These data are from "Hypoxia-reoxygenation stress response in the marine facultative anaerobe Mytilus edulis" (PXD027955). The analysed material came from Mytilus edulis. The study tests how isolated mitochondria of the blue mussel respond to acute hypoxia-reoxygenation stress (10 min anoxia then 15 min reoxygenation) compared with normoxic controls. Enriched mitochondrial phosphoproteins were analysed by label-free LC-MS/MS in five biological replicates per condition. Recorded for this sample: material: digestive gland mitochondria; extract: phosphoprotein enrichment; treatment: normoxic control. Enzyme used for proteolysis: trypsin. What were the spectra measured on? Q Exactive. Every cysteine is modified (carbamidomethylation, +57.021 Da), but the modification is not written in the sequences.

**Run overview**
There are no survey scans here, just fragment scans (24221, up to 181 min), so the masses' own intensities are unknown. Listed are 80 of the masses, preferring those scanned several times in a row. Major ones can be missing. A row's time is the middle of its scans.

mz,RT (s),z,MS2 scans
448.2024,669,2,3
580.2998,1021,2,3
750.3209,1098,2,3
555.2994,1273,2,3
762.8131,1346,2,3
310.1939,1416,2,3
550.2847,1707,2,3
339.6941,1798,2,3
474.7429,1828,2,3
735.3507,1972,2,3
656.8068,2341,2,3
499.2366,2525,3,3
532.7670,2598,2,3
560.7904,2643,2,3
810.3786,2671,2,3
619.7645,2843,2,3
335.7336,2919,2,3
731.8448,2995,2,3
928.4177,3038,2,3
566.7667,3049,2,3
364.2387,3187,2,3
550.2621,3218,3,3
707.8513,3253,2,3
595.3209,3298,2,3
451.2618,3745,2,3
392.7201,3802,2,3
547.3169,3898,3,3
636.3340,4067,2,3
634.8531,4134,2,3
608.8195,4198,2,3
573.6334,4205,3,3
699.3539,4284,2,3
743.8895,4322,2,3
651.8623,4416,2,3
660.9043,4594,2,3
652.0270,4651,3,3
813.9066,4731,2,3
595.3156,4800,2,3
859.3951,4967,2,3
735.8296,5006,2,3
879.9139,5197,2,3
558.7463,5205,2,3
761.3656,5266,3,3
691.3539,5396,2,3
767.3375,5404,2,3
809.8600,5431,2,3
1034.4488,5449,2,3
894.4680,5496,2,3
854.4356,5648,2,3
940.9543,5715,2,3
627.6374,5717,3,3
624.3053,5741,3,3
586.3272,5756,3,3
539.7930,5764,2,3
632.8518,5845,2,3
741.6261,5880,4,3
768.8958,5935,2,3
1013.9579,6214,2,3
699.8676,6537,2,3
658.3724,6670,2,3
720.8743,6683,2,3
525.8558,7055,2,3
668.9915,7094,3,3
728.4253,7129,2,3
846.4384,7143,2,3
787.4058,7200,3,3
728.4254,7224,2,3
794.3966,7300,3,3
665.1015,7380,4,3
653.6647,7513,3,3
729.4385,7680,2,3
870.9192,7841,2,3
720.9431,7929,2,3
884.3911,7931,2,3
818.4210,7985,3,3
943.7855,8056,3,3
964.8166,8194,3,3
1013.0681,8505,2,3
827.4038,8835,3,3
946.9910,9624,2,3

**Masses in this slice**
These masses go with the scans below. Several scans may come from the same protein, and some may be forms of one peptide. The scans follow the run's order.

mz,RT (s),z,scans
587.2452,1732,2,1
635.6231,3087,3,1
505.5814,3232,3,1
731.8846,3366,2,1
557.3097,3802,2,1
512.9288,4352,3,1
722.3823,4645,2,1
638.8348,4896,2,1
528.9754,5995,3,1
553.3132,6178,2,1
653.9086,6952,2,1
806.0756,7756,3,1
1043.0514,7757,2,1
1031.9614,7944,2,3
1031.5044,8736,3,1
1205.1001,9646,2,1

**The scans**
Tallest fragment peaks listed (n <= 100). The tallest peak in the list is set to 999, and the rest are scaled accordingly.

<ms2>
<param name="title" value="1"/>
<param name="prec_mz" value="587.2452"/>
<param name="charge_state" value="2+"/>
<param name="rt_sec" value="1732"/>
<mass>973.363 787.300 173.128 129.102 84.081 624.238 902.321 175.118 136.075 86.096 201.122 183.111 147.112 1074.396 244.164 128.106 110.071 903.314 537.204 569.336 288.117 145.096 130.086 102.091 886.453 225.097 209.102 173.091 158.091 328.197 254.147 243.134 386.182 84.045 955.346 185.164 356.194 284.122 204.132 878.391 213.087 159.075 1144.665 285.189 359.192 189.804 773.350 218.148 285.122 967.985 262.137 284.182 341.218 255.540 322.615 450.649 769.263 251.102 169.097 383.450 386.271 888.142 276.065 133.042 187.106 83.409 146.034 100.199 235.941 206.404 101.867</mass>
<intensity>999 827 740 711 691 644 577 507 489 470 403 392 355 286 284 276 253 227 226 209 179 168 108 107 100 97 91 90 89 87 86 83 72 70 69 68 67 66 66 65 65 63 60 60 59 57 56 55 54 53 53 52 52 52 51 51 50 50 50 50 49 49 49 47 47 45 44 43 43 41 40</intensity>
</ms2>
Annotated peaks:
973.363	y8
787.300	y6
173.128	a2
624.238	y5
902.321	y7
175.118	y1
136.075	imm. Y
201.122	b2
183.111	b2-H2O
244.164	a3
537.204	y4
288.117	internal TAD
145.096	internal TA-CO
173.091	internal TA
158.091	y1-NH3
254.147	b3-H2O
955.346	y8-H2O
251.102	internal YS
276.065	internal CD
133.042	imm. C(cam)
Hits:
  VTADYSSCDR - high

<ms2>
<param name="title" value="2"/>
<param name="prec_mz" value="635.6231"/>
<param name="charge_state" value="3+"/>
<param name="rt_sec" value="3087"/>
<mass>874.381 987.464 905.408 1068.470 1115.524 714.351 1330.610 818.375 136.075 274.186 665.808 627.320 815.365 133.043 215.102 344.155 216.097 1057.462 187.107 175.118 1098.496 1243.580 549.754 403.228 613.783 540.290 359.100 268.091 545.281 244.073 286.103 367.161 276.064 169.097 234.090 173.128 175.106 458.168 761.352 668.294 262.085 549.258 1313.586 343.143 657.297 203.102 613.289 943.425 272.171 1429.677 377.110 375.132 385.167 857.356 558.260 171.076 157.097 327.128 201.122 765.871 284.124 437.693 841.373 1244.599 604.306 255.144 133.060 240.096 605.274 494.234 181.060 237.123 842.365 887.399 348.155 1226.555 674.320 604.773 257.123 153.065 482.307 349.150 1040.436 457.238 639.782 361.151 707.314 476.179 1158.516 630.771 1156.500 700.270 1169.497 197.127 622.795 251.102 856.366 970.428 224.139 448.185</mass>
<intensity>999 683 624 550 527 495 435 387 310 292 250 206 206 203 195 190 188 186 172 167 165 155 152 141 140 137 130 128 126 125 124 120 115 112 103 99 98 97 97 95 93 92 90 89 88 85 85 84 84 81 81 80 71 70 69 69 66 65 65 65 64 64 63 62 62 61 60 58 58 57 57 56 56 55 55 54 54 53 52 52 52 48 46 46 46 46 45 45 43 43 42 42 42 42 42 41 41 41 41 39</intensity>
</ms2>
Annotated peaks:
874.381	y7
987.464	y8
1115.524	y9
714.351	y6
1330.610	y11
274.186	y2
665.808	y11^2
627.320	y5
133.043	imm. C(cam)
215.102	b2
344.155	internal SQQ
216.097	internal SQ
187.107	a2
175.118	y1
1098.496	y9-NH3
1243.580	y10
549.754	y9-NH3^2
403.228	y3
613.783	y10-NH3^2
540.290	y4
359.100	internal DCT-H2O
244.073	internal CT-H2O
276.064	internal DC
234.090	internal CT-CO
173.128	internal TV-CO
458.168	b4-H2O
262.085	internal CT
549.258	y9-H2O^2
1313.586	y11-NH3
343.143	internal CTV-H2O
657.297	y11-NH3^2
613.289	y10-H2O^2
1429.677	y12
377.110	internal DCT
375.132	b3
857.356	y7-NH3
558.260	y9^2
201.122	internal TV
765.871	y13^2
437.693	y7^2
494.234	y8^2
1226.555	y10-NH3
257.123	internal QQ
457.238	internal SQQL
361.151	internal CTV
476.179	b4
856.366	y7-H2O
970.428	y8-NH3
448.185	a4
Hits:
  VDCTVSQQLCSSHEVR - high

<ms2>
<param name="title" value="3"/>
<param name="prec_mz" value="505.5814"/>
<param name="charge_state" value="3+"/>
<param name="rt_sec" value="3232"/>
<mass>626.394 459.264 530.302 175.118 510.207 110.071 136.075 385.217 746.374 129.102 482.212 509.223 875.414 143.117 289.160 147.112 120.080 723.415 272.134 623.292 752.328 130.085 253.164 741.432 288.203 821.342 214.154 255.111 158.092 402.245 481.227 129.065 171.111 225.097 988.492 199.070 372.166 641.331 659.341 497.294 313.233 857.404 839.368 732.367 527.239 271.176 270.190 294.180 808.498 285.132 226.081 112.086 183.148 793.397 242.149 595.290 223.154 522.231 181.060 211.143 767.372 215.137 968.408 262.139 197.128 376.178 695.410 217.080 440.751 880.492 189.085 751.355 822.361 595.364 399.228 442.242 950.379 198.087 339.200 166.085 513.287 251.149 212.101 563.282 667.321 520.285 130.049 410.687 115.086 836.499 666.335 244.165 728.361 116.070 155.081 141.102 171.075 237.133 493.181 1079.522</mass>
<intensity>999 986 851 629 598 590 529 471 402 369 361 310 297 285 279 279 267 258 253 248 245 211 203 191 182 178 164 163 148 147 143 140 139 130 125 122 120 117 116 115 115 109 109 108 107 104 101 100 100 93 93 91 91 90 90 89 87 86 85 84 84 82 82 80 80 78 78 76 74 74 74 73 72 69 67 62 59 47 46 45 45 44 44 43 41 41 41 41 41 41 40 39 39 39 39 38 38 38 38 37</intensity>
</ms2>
Annotated peaks:
459.264	y4
530.302	y5
175.118	y1
510.207	b4-NH3
110.071	imm. H
385.217	y3-NH3
746.374	y7
509.223	b4-H2O
875.414	y8
143.117	internal GI-CO
289.160	y2
120.080	imm. F
272.134	y2-NH3
623.292	b5-NH3
752.328	b6-NH3
255.111	b4-H2O^2
158.092	y1-NH3
402.245	y3
129.065	internal AG
171.111	internal GI
225.097	b2-H2O
988.492	y9
199.070	internal ES-H2O
372.166	b3-H2O
641.331	y6-H2O
659.341	y6
857.404	y8-H2O
839.368	b7-NH3
527.239	b4
285.132	internal FH
226.081	b2-NH3
112.086	imm. R-NH3
242.149	internal AGI
223.154	internal HI-CO
968.408	b8-NH3
376.178	b6-H2O^2
217.080	internal ES
189.085	internal ES-CO
751.355	b6-H2O
442.242	y4-NH3
251.149	internal HI
563.282	y10^2
728.361	y7-H2O
Hits:
  QNFHIESEAGINR - high

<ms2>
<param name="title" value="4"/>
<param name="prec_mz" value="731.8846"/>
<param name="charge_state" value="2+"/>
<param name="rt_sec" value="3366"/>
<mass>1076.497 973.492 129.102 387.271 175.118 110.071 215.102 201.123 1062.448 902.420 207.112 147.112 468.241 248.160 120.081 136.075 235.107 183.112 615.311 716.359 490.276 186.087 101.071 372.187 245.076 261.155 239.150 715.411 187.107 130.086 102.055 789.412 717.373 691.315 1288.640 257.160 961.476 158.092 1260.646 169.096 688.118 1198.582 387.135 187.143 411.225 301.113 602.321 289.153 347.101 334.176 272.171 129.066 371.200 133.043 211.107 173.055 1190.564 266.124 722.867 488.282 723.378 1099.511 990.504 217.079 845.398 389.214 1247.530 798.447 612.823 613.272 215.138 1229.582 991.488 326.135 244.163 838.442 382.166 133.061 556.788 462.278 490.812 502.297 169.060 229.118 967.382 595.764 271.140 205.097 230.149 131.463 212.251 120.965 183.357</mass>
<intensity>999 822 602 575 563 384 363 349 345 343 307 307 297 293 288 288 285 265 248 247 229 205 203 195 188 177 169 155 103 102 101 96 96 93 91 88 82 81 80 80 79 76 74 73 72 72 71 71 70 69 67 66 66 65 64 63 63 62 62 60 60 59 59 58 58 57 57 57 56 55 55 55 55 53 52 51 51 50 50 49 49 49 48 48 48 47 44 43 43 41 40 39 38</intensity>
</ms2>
Annotated peaks:
1076.497	b10
973.492	y9
387.271	y3
175.118	y1
207.112	a2
120.081	imm. F
235.107	b2
490.276	b4
102.055	imm. E
789.412	y7
1288.640	b12
257.160	y2-NH3
961.476	b9
158.092	y1-NH3
334.176	b3
556.788	y10-NH3^2
462.278	a4
502.297	y4
Hits:
  SFVRPSGTEDIVR - high

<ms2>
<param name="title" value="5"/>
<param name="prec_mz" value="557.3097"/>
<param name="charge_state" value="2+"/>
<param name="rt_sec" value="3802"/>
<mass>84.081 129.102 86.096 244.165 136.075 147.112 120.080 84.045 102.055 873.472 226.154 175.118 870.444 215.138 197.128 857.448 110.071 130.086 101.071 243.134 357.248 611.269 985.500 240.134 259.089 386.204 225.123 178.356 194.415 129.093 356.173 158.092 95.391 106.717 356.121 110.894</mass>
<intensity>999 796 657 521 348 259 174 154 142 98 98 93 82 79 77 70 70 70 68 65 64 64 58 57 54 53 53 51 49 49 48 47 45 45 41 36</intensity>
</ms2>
Annotated peaks:
84.081	imm. K-NH3
129.102	y1-H2O
244.165	y2
147.112	y1
84.045	imm. E-H2O
102.055	imm. E
226.154	y2-H2O
870.444	b7
130.086	y1-NH3
985.500	y8
240.134	b2-H2O
Hits:
  KESKWNPPK - low

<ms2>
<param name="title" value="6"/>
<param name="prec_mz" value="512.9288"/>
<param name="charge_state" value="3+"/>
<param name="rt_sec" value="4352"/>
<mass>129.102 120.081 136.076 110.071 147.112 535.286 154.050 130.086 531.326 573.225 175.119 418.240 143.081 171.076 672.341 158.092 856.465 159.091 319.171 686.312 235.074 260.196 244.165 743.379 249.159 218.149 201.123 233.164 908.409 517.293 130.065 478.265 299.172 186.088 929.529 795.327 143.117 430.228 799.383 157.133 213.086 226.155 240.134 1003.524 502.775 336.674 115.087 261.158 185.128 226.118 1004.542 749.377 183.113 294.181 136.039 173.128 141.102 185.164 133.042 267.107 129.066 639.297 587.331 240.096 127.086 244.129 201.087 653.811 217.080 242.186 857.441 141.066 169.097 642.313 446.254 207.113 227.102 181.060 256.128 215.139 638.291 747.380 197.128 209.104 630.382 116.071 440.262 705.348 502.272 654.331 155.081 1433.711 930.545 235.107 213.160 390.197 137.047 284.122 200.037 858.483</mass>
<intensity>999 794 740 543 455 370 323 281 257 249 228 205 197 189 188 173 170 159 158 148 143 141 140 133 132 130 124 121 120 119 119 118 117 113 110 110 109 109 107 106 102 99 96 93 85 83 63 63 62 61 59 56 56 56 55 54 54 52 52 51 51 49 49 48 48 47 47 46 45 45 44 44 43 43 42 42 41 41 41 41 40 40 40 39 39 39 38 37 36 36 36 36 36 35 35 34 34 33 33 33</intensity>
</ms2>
Annotated peaks:
129.102	y1-H2O
120.081	imm. F
110.071	imm. H
147.112	y1
535.286	y5
130.086	y1-NH3
171.076	b2-CH4SO
672.341	y6
856.465	y8
235.074	b2
743.379	y7
478.265	y4
299.172	internal NAL
1003.524	y9
502.775	y9^2+i
336.674	y6^2
294.181	y2
502.272	y9^2
654.331	y6-H2O
Hits:
  SM[+15.9949]NALFLAHGPSFK at M+1 - high

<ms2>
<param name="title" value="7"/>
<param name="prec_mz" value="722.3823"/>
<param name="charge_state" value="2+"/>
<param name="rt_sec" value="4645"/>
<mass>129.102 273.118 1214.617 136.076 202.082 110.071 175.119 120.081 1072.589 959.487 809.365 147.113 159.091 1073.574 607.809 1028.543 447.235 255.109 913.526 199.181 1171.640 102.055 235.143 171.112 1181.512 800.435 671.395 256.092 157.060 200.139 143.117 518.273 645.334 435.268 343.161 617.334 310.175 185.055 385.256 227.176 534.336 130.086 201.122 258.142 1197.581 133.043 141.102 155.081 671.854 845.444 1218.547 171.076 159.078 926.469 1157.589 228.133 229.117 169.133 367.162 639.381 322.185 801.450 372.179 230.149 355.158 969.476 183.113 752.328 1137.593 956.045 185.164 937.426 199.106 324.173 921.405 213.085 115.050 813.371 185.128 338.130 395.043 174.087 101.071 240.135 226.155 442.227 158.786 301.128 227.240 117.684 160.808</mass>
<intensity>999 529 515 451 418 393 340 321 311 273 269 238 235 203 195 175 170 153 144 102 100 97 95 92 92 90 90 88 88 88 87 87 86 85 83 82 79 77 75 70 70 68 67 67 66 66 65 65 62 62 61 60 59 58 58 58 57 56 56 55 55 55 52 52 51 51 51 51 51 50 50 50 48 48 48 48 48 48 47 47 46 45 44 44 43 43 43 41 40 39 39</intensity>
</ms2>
Annotated peaks:
1214.617	y10
110.071	imm. H
175.119	y1
120.081	imm. F
607.809	y10^2
1028.543	y8
913.526	y7
102.055	imm. E
800.435	y6
671.395	y5
435.268	y3
534.336	y4
1197.581	y10-NH3
671.854	y11^2
1157.589	y9
322.185	y2
230.149	b2
Hits:
  TKGEDLEHVLFR - high

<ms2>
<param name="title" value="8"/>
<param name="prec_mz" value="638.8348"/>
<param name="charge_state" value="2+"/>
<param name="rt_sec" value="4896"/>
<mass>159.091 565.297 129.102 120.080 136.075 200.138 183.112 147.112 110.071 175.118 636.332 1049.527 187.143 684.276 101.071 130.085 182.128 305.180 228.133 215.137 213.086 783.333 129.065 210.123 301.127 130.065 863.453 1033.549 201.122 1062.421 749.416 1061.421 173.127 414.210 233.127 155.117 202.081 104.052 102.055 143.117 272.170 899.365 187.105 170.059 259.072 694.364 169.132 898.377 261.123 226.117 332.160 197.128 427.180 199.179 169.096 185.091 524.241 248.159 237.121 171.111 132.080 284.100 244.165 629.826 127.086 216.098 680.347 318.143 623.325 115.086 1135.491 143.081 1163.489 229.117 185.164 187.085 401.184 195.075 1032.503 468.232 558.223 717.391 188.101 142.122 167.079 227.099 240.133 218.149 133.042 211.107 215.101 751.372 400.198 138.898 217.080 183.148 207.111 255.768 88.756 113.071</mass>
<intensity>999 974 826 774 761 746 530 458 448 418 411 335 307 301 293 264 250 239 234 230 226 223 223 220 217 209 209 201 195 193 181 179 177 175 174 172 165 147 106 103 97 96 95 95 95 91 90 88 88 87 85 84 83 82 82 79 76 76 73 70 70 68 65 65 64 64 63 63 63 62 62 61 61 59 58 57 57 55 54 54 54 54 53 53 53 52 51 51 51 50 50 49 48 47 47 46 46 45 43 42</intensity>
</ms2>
Annotated peaks:
159.091	imm. W
565.297	y5
129.102	y1-H2O
136.075	imm. Y
200.138	a2
147.112	y1
636.332	y6
1049.527	y9
101.071	a1
130.085	y1-NH3
305.180	y3
228.133	b2
210.123	b2-H2O
863.453	y8
749.416	y7
414.210	b3
694.364	b6-H2O
332.160	internal APY
248.159	y2
629.826	prec-H2O^2
318.143	internal PYG
623.325	b5-H2O
1032.503	y9-NH3
211.107	b2-NH3
400.198	internal VWN
Hits:
  QVWNLAPYGTK - high

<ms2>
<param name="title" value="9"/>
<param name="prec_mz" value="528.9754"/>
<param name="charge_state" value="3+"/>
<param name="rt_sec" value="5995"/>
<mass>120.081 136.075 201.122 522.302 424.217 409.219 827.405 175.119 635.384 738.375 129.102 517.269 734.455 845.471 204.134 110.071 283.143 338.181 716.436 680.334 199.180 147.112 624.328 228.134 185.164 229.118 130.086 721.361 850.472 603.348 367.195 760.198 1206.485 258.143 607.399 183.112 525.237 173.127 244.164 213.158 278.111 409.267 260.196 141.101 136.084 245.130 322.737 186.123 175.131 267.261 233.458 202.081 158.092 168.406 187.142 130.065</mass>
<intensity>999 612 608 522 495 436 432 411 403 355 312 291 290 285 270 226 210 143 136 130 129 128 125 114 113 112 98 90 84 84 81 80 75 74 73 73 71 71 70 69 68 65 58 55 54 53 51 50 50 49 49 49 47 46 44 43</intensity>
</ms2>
Annotated peaks:
136.075	imm. Y
201.122	b2
522.302	b5
424.217	y4
409.219	b4
635.384	b6
738.375	y7
129.102	y1-H2O
734.455	b7
204.134	y2
110.071	imm. H
338.181	b3
716.436	b7-H2O
147.112	y1
624.328	y6
228.134	internal LN
185.164	internal LV-CO
130.086	y1-NH3
367.195	y3
258.143	internal SLG
183.112	b2-H2O
173.127	a2
213.158	internal LV
278.111	internal GYG
186.123	y2-H2O
202.081	internal NS
Hits:
  SIHALLVLNSLGYGK - high

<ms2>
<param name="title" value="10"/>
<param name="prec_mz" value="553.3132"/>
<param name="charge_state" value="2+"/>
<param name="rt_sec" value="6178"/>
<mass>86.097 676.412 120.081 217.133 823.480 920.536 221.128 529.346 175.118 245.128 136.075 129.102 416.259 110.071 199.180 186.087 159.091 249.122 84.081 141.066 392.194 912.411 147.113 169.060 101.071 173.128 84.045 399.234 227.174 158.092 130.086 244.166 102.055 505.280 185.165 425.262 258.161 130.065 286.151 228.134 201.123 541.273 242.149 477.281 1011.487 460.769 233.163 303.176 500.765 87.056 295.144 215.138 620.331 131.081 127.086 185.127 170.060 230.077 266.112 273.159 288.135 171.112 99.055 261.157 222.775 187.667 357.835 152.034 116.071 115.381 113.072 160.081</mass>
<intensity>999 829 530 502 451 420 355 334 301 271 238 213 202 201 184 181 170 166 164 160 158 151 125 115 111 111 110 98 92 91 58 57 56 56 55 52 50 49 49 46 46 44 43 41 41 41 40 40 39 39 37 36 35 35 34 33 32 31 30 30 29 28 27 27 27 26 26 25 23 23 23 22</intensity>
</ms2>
Annotated peaks:
86.097	imm. L/I
676.412	y5
120.081	imm. F
217.133	internal PF-CO
823.480	y6
920.536	y7
529.346	y4
175.118	y1
245.128	internal PF
416.259	y3
199.180	internal IL-CO
186.087	b2
392.194	internal PFF
169.060	b2-NH3
101.071	imm. Q
84.045	imm. Q-NH3
399.234	y3-NH3
227.174	internal IL
158.092	a2
505.280	internal PFFI
286.151	y2-NH3
242.149	internal LQ
460.769	y7^2
233.163	internal FI-CO
303.176	y2
87.056	imm. N
295.144	internal FF
266.112	b3-NH3
261.157	internal FI
Hits:
  ANPFFILQR - high

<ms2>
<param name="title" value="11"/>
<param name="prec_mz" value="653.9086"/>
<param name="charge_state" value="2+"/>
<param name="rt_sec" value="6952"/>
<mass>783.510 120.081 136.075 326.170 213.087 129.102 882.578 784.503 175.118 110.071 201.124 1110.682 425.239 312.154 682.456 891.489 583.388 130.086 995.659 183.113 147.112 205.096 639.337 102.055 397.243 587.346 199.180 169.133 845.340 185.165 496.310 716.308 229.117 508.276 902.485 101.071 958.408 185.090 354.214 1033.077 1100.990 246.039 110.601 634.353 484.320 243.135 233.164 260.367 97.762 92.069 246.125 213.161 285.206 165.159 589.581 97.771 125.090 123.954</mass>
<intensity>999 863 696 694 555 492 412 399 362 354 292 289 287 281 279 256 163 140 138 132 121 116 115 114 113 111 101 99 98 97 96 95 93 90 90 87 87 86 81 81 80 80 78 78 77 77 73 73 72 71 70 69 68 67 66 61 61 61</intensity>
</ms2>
Annotated peaks:
783.510	y7
326.170	internal PDL
882.578	y8
175.118	y1
1110.682	y10
425.239	b4
312.154	b3
682.456	y6
583.388	y5
995.659	y9
397.243	a4
169.133	a2
354.214	y3-NH3
484.320	y4
Hits:
  VPDLVTVVLPVR - high

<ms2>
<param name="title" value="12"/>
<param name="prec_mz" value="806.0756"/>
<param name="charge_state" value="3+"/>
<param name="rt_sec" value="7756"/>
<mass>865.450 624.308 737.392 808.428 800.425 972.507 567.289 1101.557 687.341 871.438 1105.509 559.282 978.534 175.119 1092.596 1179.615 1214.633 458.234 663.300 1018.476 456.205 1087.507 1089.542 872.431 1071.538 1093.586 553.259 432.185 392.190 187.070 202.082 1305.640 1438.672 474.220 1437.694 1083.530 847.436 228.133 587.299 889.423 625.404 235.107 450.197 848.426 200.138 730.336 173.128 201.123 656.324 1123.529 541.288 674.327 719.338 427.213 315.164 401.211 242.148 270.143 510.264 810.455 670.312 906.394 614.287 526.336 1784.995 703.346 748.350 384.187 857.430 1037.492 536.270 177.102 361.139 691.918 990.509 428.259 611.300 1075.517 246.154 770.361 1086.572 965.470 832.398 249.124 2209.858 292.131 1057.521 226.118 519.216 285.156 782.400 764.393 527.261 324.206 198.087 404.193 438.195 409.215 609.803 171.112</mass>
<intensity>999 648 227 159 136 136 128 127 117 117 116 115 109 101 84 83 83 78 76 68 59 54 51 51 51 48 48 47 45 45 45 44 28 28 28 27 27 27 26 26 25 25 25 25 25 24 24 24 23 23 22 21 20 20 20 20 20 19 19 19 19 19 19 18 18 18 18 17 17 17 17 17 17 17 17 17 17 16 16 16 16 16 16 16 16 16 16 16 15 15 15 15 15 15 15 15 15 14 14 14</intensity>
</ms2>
Annotated peaks: no assignments
Hits: not identified

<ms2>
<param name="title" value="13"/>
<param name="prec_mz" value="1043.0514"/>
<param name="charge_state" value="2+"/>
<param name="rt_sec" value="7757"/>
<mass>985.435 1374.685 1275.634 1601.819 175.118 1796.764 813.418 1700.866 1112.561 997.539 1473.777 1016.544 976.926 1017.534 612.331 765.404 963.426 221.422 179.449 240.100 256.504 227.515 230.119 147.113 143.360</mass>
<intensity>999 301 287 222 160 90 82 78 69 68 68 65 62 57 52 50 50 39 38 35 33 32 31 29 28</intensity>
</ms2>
Annotated peaks:
1374.685	y13
1275.634	y12
1601.819	y16
813.418	y8
1700.866	b18
1112.561	y11
997.539	y10
1473.777	y14
612.331	b7
Hits:
  LAAEVGAVVYDLAGGQGERPL - fairly high

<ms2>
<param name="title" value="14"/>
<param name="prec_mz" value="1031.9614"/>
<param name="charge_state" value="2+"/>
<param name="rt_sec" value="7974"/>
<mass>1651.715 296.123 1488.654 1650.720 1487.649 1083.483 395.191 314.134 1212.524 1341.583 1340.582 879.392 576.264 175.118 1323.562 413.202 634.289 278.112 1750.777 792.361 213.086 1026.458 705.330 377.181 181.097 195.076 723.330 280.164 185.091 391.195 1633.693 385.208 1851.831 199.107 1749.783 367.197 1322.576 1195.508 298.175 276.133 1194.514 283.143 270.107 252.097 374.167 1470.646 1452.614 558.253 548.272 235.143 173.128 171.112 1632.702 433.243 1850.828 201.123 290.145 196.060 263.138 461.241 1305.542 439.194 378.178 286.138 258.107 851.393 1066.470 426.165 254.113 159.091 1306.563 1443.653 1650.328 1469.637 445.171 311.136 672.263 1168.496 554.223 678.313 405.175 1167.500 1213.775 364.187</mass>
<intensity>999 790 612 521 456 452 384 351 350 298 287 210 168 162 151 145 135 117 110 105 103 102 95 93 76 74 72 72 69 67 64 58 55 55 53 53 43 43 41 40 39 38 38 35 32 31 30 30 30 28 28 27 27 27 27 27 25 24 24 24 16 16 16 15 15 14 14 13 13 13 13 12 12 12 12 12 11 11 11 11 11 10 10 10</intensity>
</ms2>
Annotated peaks: no assignments
Hits: unassigned

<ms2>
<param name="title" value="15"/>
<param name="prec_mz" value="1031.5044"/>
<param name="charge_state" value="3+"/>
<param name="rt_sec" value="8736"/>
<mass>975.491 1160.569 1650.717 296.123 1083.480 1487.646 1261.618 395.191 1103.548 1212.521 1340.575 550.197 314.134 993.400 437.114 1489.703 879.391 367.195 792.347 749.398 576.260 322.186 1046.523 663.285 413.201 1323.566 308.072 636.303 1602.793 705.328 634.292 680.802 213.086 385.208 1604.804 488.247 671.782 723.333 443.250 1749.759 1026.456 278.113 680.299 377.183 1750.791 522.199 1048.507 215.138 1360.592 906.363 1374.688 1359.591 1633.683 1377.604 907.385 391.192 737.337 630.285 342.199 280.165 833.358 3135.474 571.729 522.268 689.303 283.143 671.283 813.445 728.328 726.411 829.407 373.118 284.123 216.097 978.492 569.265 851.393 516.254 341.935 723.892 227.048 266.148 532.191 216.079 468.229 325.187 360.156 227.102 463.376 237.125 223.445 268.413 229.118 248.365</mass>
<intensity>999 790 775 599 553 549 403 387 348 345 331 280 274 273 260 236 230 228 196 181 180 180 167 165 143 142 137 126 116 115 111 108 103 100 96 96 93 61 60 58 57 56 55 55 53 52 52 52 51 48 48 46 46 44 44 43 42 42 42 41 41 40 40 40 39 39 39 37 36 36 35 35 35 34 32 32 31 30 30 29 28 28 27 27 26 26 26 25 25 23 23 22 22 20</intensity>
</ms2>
Annotated peaks:
975.491	y8
1160.569	y11
1261.618	y12
1103.548	y10
550.197	b4
993.400	b8
437.114	b3
1489.703	y14
749.398	y6
322.186	y2
1046.523	y9
663.285	b5
308.072	b2
636.303	y5
1602.793	y15
385.208	internal PSVT
488.247	y8^2
443.250	internal TILD
1026.456	b9-CH4SO
215.138	internal TI
1360.592	b12-NH3
906.363	b7
1374.688	y13
1359.591	b12-H2O
1377.604	b12
342.199	internal ILD
522.268	y4
728.328	b6-CH4SO
373.118	b3-CH4SO
216.097	internal TGG
532.191	b4-H2O
227.102	internal PE
229.118	internal LD
Hits:
  CM[+15.9949]EILENSPSVTILDLTGGAPELNAEFR - high

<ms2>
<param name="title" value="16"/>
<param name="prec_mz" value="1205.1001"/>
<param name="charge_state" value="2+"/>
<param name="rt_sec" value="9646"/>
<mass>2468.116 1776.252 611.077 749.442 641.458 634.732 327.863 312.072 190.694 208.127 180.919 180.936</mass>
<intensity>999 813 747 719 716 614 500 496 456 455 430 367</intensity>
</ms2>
Annotated peaks:
749.442	y5
Hits:
  YCGNQAPSNLTAVNGLWIKFR - low

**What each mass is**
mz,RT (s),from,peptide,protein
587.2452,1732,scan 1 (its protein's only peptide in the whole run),VTADYSSCDR,ADP-ribosyl cyclase/cyclic ADP-ribose hydrolase (A0A8S3PPX2) (rests on one peptide)
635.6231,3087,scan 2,VDCTVSQQLCSSHEVR,TXNDC5 (A0A8S3VG93)
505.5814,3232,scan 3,QNFHIESEAGINR,Ferritin (G0YGJ9)
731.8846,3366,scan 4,SFVRPSGTEDIVR,Phosphoacetylglucosamine mutase (A0A8S3VCR9)
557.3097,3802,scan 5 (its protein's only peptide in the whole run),KESKWNPPK (only a guess),"Uncharacterized protein (A0A8S3VS91), if the peptide is right (rests on one peptide)"
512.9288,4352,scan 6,SM[+15.9949]NALFLAHGPSFK at M+1,ENPP1_3 (A0A8S3QI48)
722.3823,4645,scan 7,TKGEDLEHVLFR,Phosphoacetylglucosamine mutase (A0A8S3VCR9)
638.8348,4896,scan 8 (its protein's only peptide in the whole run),QVWNLAPYGTK,Signal transducer and activator of transcription (A0A8S3PW93) (rests on one peptide)
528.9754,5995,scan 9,SIHALLVLNSLGYGK,Fe-S oxidoreductase (A0A8S3SE58)
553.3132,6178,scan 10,ANPFFILQR,TBC1D8_9 (A0A8S3SZ06)
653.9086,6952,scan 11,VPDLVTVVLPVR,TBC1D8_9 (A0A8S3SZ06)
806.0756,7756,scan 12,no label,-
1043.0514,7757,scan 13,LAAEVGAVVYDLAGGQGERPL,Phosphoacetylglucosamine mutase (A0A8S3VCR9)
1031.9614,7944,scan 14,no label,-
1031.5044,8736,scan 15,CM[+15.9949]EILENSPSVTILDLTGGAPELNAEFR,Fe-S oxidoreductase (A0A8S3SE58)
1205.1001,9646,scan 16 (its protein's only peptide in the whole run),YCGNQAPSNLTAVNGLWIKFR (only a guess),"CUBN (A0A8S3SFQ7), if the peptide is right (rests on one peptide)"

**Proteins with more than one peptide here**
- Scans 4, 7 and 13: 3 peptides of Phosphoacetylglucosamine mutase (MEDL_64208, A0A8S3VCR9). These scans cover residues 82-93, 545-557 and 571-591 of its 591 residues.
- Scans 9 and 15: 2 peptides of Fe-S oxidoreductase (MEDL_30065, A0A8S3SE58). These scans cover residues 104-131 and 196-210 of its 360 residues.
- Scans 10 and 11: 2 peptides of TBC1D8_9 (MEDL_35281, A0A8S3SZ06). These scans cover residues 56-64 and 347-358 of its 1288 residues.